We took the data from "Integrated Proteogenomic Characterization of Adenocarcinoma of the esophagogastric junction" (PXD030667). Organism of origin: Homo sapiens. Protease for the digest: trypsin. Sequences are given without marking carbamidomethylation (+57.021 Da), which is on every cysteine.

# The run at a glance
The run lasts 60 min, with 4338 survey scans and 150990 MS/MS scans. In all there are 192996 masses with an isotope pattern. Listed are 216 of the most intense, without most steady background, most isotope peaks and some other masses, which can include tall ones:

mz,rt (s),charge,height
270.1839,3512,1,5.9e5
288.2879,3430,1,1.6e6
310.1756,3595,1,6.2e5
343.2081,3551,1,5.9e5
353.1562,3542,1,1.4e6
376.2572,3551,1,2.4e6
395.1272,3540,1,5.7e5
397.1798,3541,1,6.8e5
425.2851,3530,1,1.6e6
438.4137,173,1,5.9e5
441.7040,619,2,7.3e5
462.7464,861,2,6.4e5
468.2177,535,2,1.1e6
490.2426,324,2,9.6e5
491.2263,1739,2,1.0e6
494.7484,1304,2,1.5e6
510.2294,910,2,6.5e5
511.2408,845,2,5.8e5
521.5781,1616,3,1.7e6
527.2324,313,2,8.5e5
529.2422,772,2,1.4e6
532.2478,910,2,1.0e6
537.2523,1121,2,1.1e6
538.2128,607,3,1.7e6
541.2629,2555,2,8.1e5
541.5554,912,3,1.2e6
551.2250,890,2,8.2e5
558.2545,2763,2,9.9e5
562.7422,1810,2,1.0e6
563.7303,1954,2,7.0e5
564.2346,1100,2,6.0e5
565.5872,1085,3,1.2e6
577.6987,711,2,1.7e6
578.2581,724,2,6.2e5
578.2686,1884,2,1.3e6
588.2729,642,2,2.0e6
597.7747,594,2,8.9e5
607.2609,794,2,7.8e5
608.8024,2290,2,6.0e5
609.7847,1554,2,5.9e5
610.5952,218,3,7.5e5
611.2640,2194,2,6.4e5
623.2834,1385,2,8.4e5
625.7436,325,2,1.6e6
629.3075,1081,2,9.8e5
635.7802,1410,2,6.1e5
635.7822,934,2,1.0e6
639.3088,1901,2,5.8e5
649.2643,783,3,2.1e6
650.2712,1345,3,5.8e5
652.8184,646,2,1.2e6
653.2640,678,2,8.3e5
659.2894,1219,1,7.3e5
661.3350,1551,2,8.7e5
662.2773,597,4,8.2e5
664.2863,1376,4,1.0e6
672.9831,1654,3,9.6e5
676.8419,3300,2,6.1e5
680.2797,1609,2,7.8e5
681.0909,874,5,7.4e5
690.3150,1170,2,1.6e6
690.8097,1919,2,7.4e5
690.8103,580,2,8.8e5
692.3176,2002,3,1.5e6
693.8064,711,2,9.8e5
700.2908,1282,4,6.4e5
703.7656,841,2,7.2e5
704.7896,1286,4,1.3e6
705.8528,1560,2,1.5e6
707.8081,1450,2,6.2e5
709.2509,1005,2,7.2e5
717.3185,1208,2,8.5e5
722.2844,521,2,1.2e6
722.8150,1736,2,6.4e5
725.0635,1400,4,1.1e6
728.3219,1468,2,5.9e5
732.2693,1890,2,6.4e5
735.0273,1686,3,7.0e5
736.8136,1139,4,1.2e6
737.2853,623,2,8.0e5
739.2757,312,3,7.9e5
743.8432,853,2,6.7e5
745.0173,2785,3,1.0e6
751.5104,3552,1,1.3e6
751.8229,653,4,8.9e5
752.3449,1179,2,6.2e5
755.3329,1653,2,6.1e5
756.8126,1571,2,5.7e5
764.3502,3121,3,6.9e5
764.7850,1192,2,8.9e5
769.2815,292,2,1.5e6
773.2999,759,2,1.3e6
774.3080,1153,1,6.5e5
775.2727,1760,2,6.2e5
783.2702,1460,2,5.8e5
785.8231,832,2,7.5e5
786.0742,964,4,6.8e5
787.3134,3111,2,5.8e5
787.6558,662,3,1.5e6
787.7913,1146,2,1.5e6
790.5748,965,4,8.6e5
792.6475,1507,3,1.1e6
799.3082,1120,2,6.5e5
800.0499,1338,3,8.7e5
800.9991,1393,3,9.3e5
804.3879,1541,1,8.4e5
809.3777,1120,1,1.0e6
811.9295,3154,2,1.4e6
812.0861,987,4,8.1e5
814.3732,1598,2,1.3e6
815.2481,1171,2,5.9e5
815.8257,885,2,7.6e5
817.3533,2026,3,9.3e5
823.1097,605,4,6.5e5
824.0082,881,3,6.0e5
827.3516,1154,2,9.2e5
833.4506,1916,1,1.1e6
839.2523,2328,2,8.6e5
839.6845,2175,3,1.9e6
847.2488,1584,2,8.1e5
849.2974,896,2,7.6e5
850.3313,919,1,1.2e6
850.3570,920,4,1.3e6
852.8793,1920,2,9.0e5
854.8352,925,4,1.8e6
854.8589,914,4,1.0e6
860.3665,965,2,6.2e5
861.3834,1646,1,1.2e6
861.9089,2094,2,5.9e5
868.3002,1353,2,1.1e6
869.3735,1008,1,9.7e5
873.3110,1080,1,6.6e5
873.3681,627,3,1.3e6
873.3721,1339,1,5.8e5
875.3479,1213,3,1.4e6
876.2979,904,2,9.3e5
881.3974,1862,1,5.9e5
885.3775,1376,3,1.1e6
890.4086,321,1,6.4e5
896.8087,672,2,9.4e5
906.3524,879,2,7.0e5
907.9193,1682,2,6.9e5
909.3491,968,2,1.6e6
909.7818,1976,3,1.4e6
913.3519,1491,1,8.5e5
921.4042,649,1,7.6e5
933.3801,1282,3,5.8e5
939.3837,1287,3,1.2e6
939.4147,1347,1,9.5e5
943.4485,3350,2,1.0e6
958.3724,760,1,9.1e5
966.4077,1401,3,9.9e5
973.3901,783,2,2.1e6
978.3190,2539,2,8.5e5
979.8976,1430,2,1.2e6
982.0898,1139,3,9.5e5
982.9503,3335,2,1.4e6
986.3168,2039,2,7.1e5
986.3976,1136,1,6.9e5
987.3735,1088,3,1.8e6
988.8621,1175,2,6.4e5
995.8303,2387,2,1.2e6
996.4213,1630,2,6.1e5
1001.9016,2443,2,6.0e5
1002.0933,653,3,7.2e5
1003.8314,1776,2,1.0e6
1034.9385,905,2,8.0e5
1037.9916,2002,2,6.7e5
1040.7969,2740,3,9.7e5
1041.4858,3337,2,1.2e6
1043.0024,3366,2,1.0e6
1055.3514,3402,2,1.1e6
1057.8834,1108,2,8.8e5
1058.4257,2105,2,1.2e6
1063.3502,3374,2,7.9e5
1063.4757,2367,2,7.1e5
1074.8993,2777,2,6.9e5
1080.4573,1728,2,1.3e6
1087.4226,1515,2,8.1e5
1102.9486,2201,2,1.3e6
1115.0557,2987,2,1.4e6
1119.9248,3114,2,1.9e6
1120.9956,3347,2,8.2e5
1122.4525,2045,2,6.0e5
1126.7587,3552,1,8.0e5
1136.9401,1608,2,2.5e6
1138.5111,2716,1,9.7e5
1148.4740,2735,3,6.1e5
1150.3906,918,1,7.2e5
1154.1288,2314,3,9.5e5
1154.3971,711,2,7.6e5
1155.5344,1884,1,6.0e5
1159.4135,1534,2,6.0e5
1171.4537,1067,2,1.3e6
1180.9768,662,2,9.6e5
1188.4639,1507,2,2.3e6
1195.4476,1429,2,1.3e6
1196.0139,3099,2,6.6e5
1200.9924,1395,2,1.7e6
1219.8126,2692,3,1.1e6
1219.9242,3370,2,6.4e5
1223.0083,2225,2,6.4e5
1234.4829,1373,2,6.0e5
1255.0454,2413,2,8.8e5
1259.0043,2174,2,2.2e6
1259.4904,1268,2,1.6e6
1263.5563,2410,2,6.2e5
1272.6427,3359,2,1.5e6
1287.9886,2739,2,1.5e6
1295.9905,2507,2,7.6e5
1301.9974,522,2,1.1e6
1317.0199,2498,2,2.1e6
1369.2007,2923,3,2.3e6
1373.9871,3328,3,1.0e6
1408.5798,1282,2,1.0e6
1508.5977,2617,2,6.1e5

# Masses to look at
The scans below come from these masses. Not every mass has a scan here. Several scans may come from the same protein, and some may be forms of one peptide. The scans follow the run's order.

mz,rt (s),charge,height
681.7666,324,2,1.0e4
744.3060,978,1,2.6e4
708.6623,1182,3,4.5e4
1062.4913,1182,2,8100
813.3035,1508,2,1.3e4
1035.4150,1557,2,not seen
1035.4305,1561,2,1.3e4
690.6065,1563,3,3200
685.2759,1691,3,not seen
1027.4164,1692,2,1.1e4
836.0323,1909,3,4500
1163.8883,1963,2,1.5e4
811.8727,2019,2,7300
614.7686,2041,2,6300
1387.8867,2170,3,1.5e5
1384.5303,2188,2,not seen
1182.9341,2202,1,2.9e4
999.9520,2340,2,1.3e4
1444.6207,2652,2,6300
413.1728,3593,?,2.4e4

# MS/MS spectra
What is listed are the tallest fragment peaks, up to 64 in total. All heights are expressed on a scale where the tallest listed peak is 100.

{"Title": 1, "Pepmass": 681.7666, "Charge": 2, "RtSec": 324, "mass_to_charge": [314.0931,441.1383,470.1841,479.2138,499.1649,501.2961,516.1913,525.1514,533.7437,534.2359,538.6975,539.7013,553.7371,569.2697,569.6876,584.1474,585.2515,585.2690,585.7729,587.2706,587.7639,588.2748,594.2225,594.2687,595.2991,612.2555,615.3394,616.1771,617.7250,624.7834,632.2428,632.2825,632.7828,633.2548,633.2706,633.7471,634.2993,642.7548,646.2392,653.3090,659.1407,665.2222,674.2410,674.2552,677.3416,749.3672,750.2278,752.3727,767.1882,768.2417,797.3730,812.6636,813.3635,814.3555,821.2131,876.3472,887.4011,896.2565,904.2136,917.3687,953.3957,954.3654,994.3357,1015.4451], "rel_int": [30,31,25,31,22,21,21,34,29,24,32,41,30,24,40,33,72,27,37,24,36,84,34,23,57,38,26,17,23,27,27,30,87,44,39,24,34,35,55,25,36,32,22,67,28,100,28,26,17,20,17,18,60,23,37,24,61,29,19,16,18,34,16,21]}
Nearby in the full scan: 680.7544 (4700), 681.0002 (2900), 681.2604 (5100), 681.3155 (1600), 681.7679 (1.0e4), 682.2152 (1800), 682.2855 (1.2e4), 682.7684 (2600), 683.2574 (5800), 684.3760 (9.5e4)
Leading candidate: ASQCS[Phospho]PGPEGHR
Certainty: near certain
Also possible: none close
Protein: BRD4-interacting chromatin-remodeling complex-associated protein-like (BICRAL, Q6AI39)
What each peak is:
| m/z | ion |
|---|---|
| 516.19 | b5-H3PO4 |
| 538.70 | y9++ |
| 553.74 | y10-H3PO4++ |
| 594.22 | y10-NH3++ |
| 595.30 | y5 |
| 632.78 | precursor-H3PO4++ |
| 634.30 | y6-H2O |
| 646.24 | y11++ |
| 749.37 | y7 |
| 750.23 | b7-H2O |
| 768.24 | b7 |
| 953.40 | b10-H3PO4 |
| 994.34 | b9 |

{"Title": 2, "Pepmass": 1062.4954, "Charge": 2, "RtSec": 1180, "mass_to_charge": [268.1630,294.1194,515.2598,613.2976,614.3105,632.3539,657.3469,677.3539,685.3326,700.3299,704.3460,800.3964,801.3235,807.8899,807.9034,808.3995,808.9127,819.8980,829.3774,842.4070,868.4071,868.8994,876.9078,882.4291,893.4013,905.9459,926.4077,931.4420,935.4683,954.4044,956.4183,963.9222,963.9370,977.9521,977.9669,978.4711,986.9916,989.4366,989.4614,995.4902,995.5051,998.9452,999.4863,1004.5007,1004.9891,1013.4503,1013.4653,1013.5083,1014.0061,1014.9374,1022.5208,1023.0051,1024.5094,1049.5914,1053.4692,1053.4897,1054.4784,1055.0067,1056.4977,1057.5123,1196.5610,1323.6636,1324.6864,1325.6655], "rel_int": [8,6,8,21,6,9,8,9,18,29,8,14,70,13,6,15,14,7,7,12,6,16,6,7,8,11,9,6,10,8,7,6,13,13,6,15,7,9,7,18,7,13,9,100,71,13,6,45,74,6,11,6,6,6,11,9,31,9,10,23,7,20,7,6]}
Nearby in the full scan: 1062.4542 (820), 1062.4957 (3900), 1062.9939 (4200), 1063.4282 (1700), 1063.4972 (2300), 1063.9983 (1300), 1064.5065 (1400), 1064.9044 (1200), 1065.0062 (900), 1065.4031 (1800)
Leading candidate: VVGSS[Phospho]PGHPAVQVESHSGGQK
Certainty: very likely
Also possible: VVGS[Phospho]SPGHPAVQVESHSGGQK [long shot]
Protein: BRD4-interacting chromatin-remodeling complex-associated protein-like (BICRAL, Q6AI39)
What each peak is (first sequence):
| m/z | ion |
|---|---|
| 268.16 | int. PAV |
| 613.30 | y6 |
| 700.33 | y7 |
| 800.40 | b9-H3PO4 |
| 801.32 | b8 |
| 807.90 | y16++ |
| 829.38 | y8 |
| 842.41 | y17-H3PO4++ |
| 868.41 | b17++ |
| 926.41 | y18-NH3++ |
| 954.40 | y19-H2O++ |
| 989.44 | b20++ |
| 1013.51 | precursor-H3PO4++ |
| 1014.01 | precursor-H3PO4++ 13C |
| 1053.49 | precursor-H2O++ |
| 1056.50 | y10 |
| 1196.56 | b12 |
| 1323.66 | y13 |

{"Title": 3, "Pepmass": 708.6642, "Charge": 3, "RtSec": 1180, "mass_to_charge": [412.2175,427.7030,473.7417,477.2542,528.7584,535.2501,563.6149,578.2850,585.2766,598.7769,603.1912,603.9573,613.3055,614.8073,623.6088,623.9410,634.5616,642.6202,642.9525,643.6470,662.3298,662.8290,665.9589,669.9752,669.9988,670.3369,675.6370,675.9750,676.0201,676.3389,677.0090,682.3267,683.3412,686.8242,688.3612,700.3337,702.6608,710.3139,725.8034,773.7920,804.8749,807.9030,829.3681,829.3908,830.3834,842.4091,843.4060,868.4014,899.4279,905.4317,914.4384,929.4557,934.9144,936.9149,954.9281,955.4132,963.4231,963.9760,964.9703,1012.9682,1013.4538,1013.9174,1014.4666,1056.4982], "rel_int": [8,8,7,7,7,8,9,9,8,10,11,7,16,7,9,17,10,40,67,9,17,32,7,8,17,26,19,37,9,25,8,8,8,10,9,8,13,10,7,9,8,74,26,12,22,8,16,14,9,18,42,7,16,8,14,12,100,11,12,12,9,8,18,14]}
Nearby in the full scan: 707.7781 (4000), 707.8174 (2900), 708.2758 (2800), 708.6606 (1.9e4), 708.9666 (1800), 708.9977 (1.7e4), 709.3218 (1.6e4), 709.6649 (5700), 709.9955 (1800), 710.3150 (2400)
Same neutral mass as scan 2, in a different charge state and at about the same time. Shared peaks include scan 2's b17++, y6, y7, y8, y10 and y16++.
Leading candidate: VVGSS[Phospho]PGHPAVQVESHSGGQK
Certainty: very likely
Also possible: none close
Protein: BRD4-interacting chromatin-remodeling complex-associated protein-like (BICRAL, Q6AI39)
What each peak is:
| m/z | ion |
|---|---|
| 412.22 | b5-H3PO4 |
| 528.76 | y10++ |
| 578.29 | y11++ |
| 598.78 | b12++ |
| 613.31 | y6 |
| 642.62 | y19+++ |
| 642.95 | y19+++ 13C |
| 662.33 | y13++ |
| 676.02 | precursor-H3PO4+++ |
| 682.33 | y7-H2O |
| 700.33 | y7 |
| 702.66 | precursor-H2O+++ |
| 807.90 | y16++ |
| 829.39 | y8 |
| 842.41 | y17-H3PO4++ |
| 868.40 | b17++ |
| 914.44 | y19-H3PO4++ |
| 934.91 | y18++ |
| 954.93 | y19-NH3++ |
| 963.42 | y19++ |
| 963.98 | y20-H3PO4++ |
| 1012.97 | y20++ |
| 1056.50 | y10 |

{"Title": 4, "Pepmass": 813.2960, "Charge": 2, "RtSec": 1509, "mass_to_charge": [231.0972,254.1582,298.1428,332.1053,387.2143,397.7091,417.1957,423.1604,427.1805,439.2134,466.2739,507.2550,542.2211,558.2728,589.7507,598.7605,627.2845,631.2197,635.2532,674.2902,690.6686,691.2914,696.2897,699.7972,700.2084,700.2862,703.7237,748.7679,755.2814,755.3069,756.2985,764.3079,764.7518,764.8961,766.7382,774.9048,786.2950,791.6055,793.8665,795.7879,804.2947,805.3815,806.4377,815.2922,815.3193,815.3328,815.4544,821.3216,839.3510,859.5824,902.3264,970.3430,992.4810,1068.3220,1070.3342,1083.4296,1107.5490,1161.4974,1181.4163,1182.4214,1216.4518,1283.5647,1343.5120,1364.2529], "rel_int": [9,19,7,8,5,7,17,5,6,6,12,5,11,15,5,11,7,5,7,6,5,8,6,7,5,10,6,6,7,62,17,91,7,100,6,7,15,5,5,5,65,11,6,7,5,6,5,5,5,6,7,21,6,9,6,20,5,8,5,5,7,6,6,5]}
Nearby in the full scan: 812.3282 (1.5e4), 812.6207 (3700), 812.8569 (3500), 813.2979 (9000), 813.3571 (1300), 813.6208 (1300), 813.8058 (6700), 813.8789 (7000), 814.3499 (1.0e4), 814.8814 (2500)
Leading candidate: ESDILS[Phospho]DEDDDHR
Certainty: near certain
Also possible: none close
Protein: Rho guanine nucleotide exchange factor TIAM2 (TIAM2, Q8IVF5)
What each peak is:
| m/z | ion |
|---|---|
| 332.11 | b3 |
| 427.18 | b4-H2O |
| 542.22 | y4 |
| 558.27 | b5 |
| 598.76 | y10-H3PO4++ |
| 627.28 | b6-H3PO4 |
| 699.80 | y12-H3PO4++ |
| 748.77 | y12++ |
| 764.31 | precursor-H3PO4++ |
| 786.30 | y6 |
| 804.29 | precursor-H2O++ |
| 970.34 | y8-H3PO4 |
| 1068.32 | y8 |
| 1083.43 | y9-H3PO4 |
| 1181.42 | y9 |
| 1182.42 | y9 13C |
| 1216.45 | b11-H3PO4 |

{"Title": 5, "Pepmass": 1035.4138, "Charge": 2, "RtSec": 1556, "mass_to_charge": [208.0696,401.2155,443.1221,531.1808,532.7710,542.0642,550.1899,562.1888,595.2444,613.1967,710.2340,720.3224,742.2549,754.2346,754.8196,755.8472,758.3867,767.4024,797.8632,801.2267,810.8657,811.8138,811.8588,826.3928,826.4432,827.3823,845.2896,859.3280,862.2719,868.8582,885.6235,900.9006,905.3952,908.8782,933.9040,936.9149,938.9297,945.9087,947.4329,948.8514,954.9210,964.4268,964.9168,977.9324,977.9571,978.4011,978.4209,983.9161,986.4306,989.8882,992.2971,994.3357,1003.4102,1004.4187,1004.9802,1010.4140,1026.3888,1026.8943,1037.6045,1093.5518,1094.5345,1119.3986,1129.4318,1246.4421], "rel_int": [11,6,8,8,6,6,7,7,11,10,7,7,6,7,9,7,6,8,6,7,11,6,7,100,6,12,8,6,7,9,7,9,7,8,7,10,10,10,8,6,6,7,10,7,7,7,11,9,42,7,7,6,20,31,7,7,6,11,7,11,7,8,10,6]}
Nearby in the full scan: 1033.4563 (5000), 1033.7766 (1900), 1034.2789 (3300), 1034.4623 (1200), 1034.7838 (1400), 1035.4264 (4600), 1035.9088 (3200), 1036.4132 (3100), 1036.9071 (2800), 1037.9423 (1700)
Leading candidate: no peptide assigned

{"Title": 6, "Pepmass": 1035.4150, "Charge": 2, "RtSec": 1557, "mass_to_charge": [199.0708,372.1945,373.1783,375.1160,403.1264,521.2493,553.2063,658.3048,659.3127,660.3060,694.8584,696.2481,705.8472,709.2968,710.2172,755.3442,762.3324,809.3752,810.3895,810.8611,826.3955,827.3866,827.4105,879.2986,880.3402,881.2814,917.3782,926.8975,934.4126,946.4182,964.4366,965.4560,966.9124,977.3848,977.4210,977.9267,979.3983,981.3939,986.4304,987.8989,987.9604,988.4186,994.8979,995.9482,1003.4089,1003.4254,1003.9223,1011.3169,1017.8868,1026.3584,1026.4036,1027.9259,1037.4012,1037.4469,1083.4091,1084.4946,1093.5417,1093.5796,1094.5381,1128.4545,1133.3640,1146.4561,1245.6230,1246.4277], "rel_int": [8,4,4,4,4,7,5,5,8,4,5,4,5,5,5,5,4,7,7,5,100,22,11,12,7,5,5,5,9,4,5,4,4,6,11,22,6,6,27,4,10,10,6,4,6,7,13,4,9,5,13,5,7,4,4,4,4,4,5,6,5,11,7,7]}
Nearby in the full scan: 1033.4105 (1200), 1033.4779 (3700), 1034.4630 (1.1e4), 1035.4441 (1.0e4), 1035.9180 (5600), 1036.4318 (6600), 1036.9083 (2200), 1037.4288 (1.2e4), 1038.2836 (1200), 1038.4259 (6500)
Leading candidate: M[Oxidation]ADSQCTS[Phospho]PGIPAHMQSR
Certainty: toss-up
Also possible: M[Oxidation]ADS[Phospho]QCTSPGIPAHMQSR [long shot]; M[Oxidation]ADSQCT[Phospho]SPGIPAHMQSR [long shot]
Protein: Uveal autoantigen with coiled-coil domains and ankyrin repeats (UACA, Q9BZF9), if the peptide is right
What each peak is (first sequence):
| m/z | ion |
|---|---|
| 372.19 | y3-H2O |
| 373.18 | y3-NH3 |
| 403.13 | b4-H2O |
| 521.25 | y4 |
| 658.30 | y5 |
| 809.38 | y7-NH3 |
| 826.40 | y7 |
| 879.30 | b8-H3PO4 |
| 917.38 | y16-H2O++ |
| 986.43 | precursor-H3PO4++ |
| 1026.40 | precursor-H2O++ |
| 1093.54 | y10 |
| 1094.54 | y10 13C |
| 1146.46 | b11-H3PO4 |

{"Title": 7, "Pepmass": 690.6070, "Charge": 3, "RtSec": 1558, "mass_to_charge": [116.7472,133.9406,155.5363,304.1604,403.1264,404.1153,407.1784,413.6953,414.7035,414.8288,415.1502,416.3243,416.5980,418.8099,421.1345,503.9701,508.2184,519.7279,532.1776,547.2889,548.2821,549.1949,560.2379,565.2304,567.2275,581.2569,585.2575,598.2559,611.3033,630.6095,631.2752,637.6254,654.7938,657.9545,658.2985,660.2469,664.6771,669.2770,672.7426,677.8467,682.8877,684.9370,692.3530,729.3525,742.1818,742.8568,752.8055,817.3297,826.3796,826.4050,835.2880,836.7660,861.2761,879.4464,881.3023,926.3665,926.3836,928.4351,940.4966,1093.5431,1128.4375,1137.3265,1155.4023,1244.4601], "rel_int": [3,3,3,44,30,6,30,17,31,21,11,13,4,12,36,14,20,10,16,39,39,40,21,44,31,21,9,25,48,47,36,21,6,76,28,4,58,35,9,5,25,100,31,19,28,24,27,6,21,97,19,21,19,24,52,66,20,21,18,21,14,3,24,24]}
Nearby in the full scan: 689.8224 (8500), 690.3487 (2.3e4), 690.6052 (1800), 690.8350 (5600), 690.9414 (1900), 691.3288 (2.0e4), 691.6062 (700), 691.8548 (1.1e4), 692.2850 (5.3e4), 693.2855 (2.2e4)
Leading candidate: no reliable match

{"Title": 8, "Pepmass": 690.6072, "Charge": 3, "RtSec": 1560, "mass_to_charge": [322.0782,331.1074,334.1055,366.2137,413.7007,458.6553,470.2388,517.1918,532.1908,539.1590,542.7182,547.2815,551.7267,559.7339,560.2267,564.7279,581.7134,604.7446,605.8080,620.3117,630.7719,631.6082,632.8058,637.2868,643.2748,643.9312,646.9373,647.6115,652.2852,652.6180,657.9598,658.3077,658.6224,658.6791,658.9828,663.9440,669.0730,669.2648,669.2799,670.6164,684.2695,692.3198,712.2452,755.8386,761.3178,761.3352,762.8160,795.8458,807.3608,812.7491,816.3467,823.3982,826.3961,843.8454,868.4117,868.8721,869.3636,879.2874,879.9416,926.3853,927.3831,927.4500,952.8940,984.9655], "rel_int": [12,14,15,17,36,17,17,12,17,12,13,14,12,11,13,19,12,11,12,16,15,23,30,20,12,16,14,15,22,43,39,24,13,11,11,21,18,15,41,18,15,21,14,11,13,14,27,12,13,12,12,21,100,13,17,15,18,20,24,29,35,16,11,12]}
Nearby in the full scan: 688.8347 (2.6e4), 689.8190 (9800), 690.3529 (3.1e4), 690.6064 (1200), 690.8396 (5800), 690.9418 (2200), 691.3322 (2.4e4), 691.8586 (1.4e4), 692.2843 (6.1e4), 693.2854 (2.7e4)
Leading candidate: M[Oxidation]ADSQCTS[Phospho]PGIPAHMQSR
Certainty: toss-up
Also possible: M[Oxidation]ADSQCT[Phospho]SPGIPAHMQSR [long shot]
Protein: Uveal autoantigen with coiled-coil domains and ankyrin repeats (UACA, Q9BZF9), if the peptide is right
What each peak is (first sequence):
| m/z | ion |
|---|---|
| 322.08 | int. S[Phospho]PG |
| 334.11 | b3 |
| 413.70 | y7++ |
| 470.24 | y8++ |
| 547.28 | y10++ |
| 630.77 | y11++ |
| 652.29 | int. PAHMQS |
| 657.96 | precursor-H3PO4+++ |
| 658.31 | y5 |
| 669.28 | precursor-CH4SO+++ |
| 761.32 | y13++ |
| 816.35 | y14-H2O++ |
| 826.40 | y7 |
| 868.87 | y15++ |
| 879.29 | b8-H3PO4 |
| 926.39 | y16++ |
| 952.89 | y17-H2O++ |

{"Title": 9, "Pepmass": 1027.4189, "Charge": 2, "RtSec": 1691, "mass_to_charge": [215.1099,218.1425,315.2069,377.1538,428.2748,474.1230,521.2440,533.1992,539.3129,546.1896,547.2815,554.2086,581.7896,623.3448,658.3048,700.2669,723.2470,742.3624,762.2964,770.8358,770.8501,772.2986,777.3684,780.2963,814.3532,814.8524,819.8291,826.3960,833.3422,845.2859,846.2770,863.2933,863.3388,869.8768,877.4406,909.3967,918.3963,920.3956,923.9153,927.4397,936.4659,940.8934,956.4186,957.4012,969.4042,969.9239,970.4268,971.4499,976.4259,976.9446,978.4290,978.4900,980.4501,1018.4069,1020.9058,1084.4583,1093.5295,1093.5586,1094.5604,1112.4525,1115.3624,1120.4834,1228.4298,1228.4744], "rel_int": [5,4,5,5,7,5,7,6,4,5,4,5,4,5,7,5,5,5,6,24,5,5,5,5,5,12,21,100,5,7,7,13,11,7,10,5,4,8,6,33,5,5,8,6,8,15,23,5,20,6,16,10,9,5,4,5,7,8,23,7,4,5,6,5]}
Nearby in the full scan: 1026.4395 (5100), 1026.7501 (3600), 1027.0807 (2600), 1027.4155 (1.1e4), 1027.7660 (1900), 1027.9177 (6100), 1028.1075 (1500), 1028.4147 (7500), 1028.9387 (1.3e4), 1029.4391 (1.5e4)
Leading candidate: MADSQCTS[Phospho]PGIPAHMQSR
Certainty: likely
Also possible: none close
Protein: Uveal autoantigen with coiled-coil domains and ankyrin repeats (UACA, Q9BZF9), if the peptide is right
What each peak is:
| m/z | ion |
|---|---|
| 521.24 | y4 |
| 533.20 | b5 |
| 547.28 | y10++ |
| 581.79 | y11-H3PO4++ |
| 658.30 | y5 |
| 826.40 | y7 |
| 863.29 | b8-H3PO4 |
| 978.43 | precursor-H3PO4++ |
| 978.49 | y9-H2O |
| 1018.41 | precursor-H2O++ |
| 1093.56 | y10 |
| 1115.36 | b10 |
| 1228.43 | b11 |

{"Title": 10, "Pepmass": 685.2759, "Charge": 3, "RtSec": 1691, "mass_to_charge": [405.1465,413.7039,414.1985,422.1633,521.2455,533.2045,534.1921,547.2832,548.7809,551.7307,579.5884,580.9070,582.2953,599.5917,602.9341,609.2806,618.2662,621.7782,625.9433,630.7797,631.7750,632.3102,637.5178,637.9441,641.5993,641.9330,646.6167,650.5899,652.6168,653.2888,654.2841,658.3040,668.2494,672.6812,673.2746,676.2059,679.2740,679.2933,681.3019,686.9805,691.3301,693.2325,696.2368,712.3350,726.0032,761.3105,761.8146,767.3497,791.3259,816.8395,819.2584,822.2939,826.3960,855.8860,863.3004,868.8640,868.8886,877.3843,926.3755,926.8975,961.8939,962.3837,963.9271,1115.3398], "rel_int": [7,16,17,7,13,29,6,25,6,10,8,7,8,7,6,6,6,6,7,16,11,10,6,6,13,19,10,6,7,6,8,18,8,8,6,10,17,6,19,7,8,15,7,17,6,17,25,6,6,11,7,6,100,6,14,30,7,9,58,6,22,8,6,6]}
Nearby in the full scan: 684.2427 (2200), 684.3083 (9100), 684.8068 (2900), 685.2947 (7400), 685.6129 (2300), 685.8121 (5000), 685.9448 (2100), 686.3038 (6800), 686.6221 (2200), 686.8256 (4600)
Leading candidate: MADSQCTS[Phospho]PGIPAHMQSR
Certainty: very likely
Also possible: none close
Protein: Uveal autoantigen with coiled-coil domains and ankyrin repeats (UACA, Q9BZF9)
What each peak is:
| m/z | ion |
|---|---|
| 405.15 | b4 |
| 413.70 | y7++ |
| 521.25 | y4 |
| 533.20 | b5 |
| 547.28 | y10++ |
| 621.78 | y11-H2O++ |
| 630.78 | y11++ |
| 632.31 | y12-H3PO4++ |
| 641.60 | y17+++ |
| 641.93 | y17+++ 13C |
| 652.62 | precursor-H3PO4+++ |
| 658.30 | y5 |
| 676.21 | b6-NH3 |
| 679.27 | precursor-H2O+++ |
| 681.30 | y12++ |
| 693.23 | b6 |
| 712.34 | y13-H3PO4++ |
| 761.31 | y13++ |
| 761.81 | y13++ 13C |
| 816.84 | y14-NH3++ |
| 826.40 | y7 |
| 863.30 | b8-H3PO4 |
| 868.86 | y15++ |
| 877.38 | y16-H3PO4++ |
| 926.38 | y16++ |
| 961.89 | y17++ |
| 1115.34 | b10 |

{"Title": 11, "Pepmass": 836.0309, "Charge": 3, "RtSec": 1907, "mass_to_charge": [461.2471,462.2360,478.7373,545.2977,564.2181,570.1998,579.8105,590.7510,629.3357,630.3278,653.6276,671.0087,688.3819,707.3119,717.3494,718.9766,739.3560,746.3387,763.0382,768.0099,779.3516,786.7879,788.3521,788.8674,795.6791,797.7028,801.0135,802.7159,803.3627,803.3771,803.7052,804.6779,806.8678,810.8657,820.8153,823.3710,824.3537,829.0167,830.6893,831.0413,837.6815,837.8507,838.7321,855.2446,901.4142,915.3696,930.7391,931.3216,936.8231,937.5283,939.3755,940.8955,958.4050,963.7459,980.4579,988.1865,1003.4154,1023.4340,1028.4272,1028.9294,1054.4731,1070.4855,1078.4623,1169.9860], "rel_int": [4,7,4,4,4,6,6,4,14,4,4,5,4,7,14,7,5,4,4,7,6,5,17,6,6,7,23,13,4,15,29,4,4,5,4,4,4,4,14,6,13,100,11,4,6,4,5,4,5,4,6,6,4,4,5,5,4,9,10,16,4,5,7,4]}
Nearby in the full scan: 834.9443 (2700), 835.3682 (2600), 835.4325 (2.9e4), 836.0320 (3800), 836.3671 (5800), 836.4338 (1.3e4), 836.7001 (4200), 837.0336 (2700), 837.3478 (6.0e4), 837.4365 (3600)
Leading candidate: PAFGQKPPLSTENS[Phospho]HEDESPMK
Certainty: toss-up
Also possible: PAFGQKPPLS[Phospho]TENSHEDESPMK [long shot]; PAFGQKPPLSTENSHEDES[Phospho]PMK [long shot]
Protein: FYN-binding protein 1 (FYB1, O15117), if the peptide is right
What each peak is (first sequence):
| m/z | ion |
|---|---|
| 462.24 | y4 |
| 570.20 | y9++ |
| 629.34 | b6 |
| 803.38 | precursor-H3PO4+++ |
| 803.71 | precursor-H3PO4+++ 13C |
| 939.38 | y16++ |
| 958.41 | b17++ |
| 1003.42 | y17++ |

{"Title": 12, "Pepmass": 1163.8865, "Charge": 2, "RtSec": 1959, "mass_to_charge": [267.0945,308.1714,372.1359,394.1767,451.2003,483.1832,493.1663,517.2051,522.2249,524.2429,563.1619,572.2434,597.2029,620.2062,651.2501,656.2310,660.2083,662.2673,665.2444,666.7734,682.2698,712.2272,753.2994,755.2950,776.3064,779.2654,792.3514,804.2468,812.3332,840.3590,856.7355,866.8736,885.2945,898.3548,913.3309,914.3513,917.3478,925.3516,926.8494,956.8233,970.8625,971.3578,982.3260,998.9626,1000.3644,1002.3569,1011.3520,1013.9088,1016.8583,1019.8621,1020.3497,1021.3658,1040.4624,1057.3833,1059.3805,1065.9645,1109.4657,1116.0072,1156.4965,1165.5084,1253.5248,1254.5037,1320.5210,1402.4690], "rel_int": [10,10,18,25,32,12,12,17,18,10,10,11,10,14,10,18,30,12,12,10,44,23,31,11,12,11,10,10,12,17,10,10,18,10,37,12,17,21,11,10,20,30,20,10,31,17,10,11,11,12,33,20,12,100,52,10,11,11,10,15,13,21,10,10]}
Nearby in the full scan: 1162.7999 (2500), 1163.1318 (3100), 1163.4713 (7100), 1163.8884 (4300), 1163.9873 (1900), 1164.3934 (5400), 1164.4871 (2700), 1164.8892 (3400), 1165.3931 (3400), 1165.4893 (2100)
Leading candidate: [Acetyl]-MDPNCSCS[Phospho]PVGSCACAGSCK
Certainty: very likely
Also possible: [Acetyl]-MDPNCS[Phospho]CSPVGSCACAGSCK [long shot]
Protein: Metallothionein-1X (MT1X, P80297)
What each peak is (first sequence):
| m/z | ion |
|---|---|
| 372.14 | int. PNC |
| 394.18 | y3 |
| 451.20 | y4 |
| 522.22 | y5 |
| 660.21 | b5 |
| 665.24 | y6-NH3 |
| 682.27 | y6 |
| 753.30 | y7 |
| 913.33 | y8 |
| 970.86 | y18-H3PO4++ |
| 971.36 | y18-H3PO4++ 13C |
| 1000.36 | y9 |
| 1011.35 | y18-NH3++ |
| 1019.86 | y18++ |
| 1057.38 | y10 |
| 1253.52 | y12 |
| 1402.47 | y13-H2O |

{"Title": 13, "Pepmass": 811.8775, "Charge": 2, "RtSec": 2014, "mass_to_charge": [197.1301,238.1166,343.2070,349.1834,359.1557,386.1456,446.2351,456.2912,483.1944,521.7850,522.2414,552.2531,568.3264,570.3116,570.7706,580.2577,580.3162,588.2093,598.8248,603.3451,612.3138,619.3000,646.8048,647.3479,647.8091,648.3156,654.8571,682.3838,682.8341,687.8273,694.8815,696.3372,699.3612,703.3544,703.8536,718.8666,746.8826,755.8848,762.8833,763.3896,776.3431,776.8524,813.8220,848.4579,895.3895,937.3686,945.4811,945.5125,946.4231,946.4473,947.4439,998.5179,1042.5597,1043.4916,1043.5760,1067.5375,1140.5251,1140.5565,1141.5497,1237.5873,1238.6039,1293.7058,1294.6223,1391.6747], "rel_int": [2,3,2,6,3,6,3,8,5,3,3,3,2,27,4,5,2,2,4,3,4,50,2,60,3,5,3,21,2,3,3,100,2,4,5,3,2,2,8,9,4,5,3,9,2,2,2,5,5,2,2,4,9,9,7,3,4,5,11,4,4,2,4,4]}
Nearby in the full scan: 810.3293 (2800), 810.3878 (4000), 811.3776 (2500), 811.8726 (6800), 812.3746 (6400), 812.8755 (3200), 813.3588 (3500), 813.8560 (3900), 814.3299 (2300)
Leading candidate: ACPGPPPPS[Phospho]PEPLAR
Certainty: near certain
Also possible: none close
Protein: Bcl-2-like protein 12 (BCL2L12, Q9HB09)
What each peak is:
| m/z | ion |
|---|---|
| 349.18 | int. PGPP |
| 386.15 | b4 |
| 446.24 | int. PGPPP |
| 456.29 | y4 |
| 483.19 | b5 |
| 521.79 | y10-H3PO4++ |
| 522.24 | y9++ |
| 570.31 | y11-H3PO4++ |
| 570.77 | y10++ |
| 580.26 | b6 |
| 598.82 | y12-H3PO4++ |
| 619.30 | y11++ |
| 647.35 | y13-H3PO4++ |
| 647.81 | y12++ |
| 648.32 | y12++ 13C |
| 682.38 | y6 |
| 687.83 | y13-NH3++ |
| 696.34 | y13++ |
| 762.88 | precursor-H3PO4++ |
| 763.39 | precursor-H3PO4++ 13C |
| 776.34 | y14++ |
| 848.46 | y8-H3PO4 |
| 945.51 | y9-H3PO4 |
| 946.45 | y8 |
| 947.44 | y8 13C |
| 1042.56 | y10-H3PO4 |
| 1043.49 | y9 |
| 1140.56 | y10 |
| 1237.59 | y11 |
| 1293.71 | y13-H3PO4 |
| 1294.62 | y12 |
| 1391.67 | y13 |

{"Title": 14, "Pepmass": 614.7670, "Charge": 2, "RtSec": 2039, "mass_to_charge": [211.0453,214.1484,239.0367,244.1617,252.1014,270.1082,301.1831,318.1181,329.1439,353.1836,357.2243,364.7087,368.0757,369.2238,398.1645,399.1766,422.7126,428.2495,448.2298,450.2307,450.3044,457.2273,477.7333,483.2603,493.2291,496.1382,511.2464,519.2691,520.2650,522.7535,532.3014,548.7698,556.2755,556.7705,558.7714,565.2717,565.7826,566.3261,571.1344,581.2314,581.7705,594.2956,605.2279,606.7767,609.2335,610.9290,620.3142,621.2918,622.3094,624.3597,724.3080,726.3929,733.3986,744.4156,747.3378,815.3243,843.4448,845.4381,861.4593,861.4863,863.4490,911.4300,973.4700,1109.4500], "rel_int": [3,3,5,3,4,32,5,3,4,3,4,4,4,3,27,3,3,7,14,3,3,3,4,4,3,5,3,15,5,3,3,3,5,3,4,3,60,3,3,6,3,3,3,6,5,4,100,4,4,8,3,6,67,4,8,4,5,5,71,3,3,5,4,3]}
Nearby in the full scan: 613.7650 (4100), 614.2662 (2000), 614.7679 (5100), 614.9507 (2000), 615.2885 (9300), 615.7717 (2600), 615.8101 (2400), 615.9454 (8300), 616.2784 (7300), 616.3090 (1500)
Leading candidate: S[Phospho]AEQITALCR
Certainty: near certain
Also possible: none close
Protein: Rho guanine nucleotide exchange factor TIAM2 (TIAM2, Q8IVF5)
What each peak is:
| m/z | ion |
|---|---|
| 211.05 | a2 |
| 270.11 | b3-H3PO4 |
| 318.12 | y2-NH3 |
| 329.14 | int. AEQ |
| 398.16 | b4-H3PO4 |
| 422.71 | y7-NH3++ |
| 448.23 | y3 |
| 496.14 | b4 |
| 511.25 | b5-H3PO4 |
| 519.27 | y4 |
| 522.75 | y9-NH3++ |
| 565.78 | precursor-H3PO4++ |
| 581.23 | a5 |
| 609.23 | b5 |
| 620.31 | y5 |
| 733.40 | y6 |
| 843.44 | y7-H2O |
| 861.46 | y7 |
| 973.47 | y8-NH3 |

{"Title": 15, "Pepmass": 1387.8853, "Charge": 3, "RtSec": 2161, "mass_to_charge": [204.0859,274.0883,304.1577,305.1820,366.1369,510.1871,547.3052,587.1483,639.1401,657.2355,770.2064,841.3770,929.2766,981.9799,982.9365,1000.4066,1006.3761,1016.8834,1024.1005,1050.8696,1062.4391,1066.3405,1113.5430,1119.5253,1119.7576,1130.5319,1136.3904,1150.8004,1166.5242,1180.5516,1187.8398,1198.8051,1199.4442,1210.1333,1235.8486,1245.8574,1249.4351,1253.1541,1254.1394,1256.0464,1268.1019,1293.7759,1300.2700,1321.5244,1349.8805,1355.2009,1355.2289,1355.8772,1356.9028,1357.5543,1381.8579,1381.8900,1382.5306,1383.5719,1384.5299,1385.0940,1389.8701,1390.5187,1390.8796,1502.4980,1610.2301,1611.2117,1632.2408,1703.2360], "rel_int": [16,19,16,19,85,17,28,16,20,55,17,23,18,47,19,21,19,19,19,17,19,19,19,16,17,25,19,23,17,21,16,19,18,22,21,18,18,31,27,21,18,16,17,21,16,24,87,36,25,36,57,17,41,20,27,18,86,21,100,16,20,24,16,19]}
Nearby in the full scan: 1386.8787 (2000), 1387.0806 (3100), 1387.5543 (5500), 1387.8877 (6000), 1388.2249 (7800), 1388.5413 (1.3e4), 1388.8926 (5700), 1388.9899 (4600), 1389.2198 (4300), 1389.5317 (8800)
Leading candidate: SPVNEDNQDGVTHSDGAGNLDEEQDSEGET[Phospho]YEDIEASK picked at isotope +1
Certainty: long shot
Also possible: SPVNEDN[Deamidated]QDGVTHSDGAGNLDEEQDSEGET[Phospho]YEDIEASK [long shot]; SPVN[Deamidated]EDNQDGVTHSDGAGNLDEEQDSEGET[Phospho]YEDIEASK [long shot]; SPVNEDNQDGVTHSDGAGN[Deamidated]LDEEQDSEGET[Phospho]YEDIEASK [long shot]
Protein: FYN-binding protein 1 (FYB1, O15117), if the peptide is right
What each peak is (first sequence):
| m/z | ion |
|---|---|
| 305.18 | y3 |
| 547.31 | y5 |
| 1166.52 | y10-H3PO4 |
| 1321.52 | y11 |
| 1381.89 | precursor-NH3+++ |
| 1384.53 | y25++ |

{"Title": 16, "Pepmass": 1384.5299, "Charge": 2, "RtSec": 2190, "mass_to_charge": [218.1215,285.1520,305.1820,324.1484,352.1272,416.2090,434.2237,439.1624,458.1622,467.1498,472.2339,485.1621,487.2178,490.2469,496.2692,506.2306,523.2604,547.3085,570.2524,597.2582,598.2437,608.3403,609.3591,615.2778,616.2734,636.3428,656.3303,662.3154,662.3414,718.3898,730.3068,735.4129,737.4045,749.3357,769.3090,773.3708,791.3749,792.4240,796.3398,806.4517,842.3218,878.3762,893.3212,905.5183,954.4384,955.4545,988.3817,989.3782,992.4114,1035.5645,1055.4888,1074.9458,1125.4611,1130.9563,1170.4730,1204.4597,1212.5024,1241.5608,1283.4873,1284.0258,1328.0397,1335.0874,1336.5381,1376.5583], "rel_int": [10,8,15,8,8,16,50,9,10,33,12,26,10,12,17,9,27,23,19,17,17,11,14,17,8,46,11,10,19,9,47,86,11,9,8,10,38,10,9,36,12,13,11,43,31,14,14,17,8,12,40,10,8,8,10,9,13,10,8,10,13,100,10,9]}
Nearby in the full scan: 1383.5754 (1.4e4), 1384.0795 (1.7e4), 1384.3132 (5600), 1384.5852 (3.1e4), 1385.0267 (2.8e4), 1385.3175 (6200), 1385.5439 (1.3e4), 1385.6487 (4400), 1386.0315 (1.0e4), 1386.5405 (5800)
Leading candidate: SDGAGNLDEEQDS[Phospho]EGETYEDIEASK
Certainty: near certain
Also possible: none close
Protein: FYN-binding protein 1 (FYB1, O15117)
What each peak is:
| m/z | ion |
|---|---|
| 305.18 | y3 |
| 416.21 | y4-H2O |
| 434.22 | y4 |
| 485.16 | b6-NH3 |
| 547.31 | y5 |
| 597.26 | b7-H2O |
| 598.24 | b7-NH3 |
| 615.28 | b7 |
| 662.34 | y6 |
| 730.31 | b8 |
| 769.31 | y13++ |
| 773.37 | y7-H2O |
| 791.37 | y7 |
| 842.32 | b9-NH3 |
| 954.44 | y8 |
| 988.38 | b10 |
| 989.38 | b10 13C |
| 1055.49 | y9 |
| 1170.47 | y21-H3PO4++ |
| 1241.56 | y11 |
| 1283.49 | y23++ |

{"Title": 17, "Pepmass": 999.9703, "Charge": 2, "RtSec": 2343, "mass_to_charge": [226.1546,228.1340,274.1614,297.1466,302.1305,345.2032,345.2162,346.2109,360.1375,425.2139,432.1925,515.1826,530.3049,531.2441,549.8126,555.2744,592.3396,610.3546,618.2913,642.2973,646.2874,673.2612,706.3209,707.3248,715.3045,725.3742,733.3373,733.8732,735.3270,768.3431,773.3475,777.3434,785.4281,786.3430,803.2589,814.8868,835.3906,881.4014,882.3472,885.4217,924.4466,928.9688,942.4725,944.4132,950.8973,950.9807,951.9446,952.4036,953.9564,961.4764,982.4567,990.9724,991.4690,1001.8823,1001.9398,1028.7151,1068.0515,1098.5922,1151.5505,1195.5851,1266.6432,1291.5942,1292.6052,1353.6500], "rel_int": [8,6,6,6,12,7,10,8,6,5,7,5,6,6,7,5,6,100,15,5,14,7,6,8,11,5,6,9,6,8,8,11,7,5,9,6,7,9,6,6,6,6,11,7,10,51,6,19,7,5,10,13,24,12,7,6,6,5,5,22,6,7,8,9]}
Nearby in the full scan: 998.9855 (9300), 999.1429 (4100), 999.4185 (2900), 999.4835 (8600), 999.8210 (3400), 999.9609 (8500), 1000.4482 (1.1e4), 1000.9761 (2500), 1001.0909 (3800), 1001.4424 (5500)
Leading candidate: TEAACLSAPHLAS[Phospho]PPATPK
Certainty: near certain
Also possible: none close
Protein: Transcription factor Gibbin (AHDC1, Q5TGY3)
What each peak is:
| m/z | ion |
|---|---|
| 226.15 | y2-H2O |
| 302.13 | b3 |
| 345.22 | y3 |
| 432.19 | int. ACLS |
| 592.34 | y6-H2O |
| 610.35 | y6 |
| 618.29 | a6 |
| 646.29 | b6 |
| 715.30 | b7-H2O |
| 733.87 | y14++ |
| 777.34 | y7 |
| 786.34 | b8-H2O |
| 950.98 | precursor-H3PO4++ |
| 961.48 | y9 |
| 990.97 | precursor-H2O++ |
| 991.47 | precursor-NH3++ |
| 1151.55 | b11 |
| 1195.59 | y11 |
| 1291.59 | b13-H3PO4 |
| 1292.61 | b13-H3PO4 13C |
| 1353.65 | y13 |

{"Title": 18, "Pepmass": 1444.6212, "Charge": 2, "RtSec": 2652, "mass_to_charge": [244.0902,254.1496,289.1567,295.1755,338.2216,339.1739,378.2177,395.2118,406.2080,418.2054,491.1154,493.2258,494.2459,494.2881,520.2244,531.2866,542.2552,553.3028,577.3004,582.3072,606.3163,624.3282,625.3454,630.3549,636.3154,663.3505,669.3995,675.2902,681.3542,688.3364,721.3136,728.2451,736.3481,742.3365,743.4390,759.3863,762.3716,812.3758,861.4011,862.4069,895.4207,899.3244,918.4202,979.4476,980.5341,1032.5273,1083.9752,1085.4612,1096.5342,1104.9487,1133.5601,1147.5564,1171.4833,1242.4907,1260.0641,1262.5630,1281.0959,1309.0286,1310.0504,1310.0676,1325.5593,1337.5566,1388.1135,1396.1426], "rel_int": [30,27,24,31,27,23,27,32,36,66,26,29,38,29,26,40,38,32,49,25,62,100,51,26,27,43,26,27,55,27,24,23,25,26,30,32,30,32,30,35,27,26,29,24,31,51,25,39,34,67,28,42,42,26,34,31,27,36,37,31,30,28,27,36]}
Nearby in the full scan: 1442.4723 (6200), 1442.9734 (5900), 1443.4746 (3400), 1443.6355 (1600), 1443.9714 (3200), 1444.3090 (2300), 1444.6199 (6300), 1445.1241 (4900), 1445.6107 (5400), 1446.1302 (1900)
Leading candidate: LTGPPSAGPGPAEPDS[Phospho]DDDSSDLVIENR
Certainty: very likely
Also possible: none close
Protein: Partitioning defective 6 homolog alpha (PARD6A, Q9NPB6)
What each peak is:
| m/z | ion |
|---|---|
| 254.15 | b3-H2O |
| 418.21 | y3 |
| 531.29 | y4 |
| 606.32 | b7-H2O |
| 624.33 | b7 |
| 630.35 | y5 |
| 681.35 | b8 |
| 743.44 | y6 |
| 1032.53 | y9 |
| 1083.98 | y21-H3PO4++ |
| 1147.56 | y10 |
| 1260.06 | y25-H3PO4++ |
| 1337.56 | y26++ |

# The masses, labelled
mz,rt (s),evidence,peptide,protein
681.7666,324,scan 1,ASQCS[Phospho]PGPEGHR,BICRAL
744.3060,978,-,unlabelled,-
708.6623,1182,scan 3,VVGSS[Phospho]PGHPAVQVESHSGGQK,BICRAL
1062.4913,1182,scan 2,VVGSS[Phospho]PGHPAVQVESHSGGQK (site uncertain),BICRAL
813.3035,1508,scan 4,ESDILS[Phospho]DEDDDHR,TIAM2
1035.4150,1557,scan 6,M[Oxidation]ADSQCTS[Phospho]PGIPAHMQSR (only a guess),"UACA, if the peptide is right"
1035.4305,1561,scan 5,unlabelled,-
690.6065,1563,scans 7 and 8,M[Oxidation]ADSQCTS[Phospho]PGIPAHMQSR (uncertain),"UACA, if the peptide is right"
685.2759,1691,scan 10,MADSQCTS[Phospho]PGIPAHMQSR,UACA
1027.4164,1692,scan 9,MADSQCTS[Phospho]PGIPAHMQSR (uncertain),"UACA, if the peptide is right"
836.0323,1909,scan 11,PAFGQKPPLSTENS[Phospho]HEDESPMK (only a guess),"FYB1, if the peptide is right"
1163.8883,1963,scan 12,[Acetyl]-MDPNCSCS[Phospho]PVGSCACAGSCK (site uncertain),MT1X
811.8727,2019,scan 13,ACPGPPPPS[Phospho]PEPLAR,BCL2L12
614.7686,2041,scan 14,S[Phospho]AEQITALCR,TIAM2
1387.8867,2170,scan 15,SPVNEDNQDGVTHSDGAGNLDEEQDSEGET[Phospho]YEDIEASK picked at isotope +1 (only a guess),"FYB1, if the peptide is right"
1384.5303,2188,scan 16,SDGAGNLDEEQDS[Phospho]EGETYEDIEASK,FYB1
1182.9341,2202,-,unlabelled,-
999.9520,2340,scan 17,TEAACLSAPHLAS[Phospho]PPATPK,AHDC1
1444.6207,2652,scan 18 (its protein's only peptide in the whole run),LTGPPSAGPGPAEPDS[Phospho]DDDSSDLVIENR,PARD6A (rests on one peptide)
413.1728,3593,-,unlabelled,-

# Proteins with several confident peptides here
- Scans 1, 2 and 3: 2 peptides of BRD4-interacting chromatin-remodeling complex-associated protein-like (BICRAL, Q6AI39). These scans cover residues 671-691 and 930-941 of its 1079 residues.
- Scans 4 and 14: 2 peptides of Rho guanine nucleotide exchange factor TIAM2 (TIAM2, Q8IVF5). These scans cover residues 1057-1066 and 1564-1576 of its 1701 residues.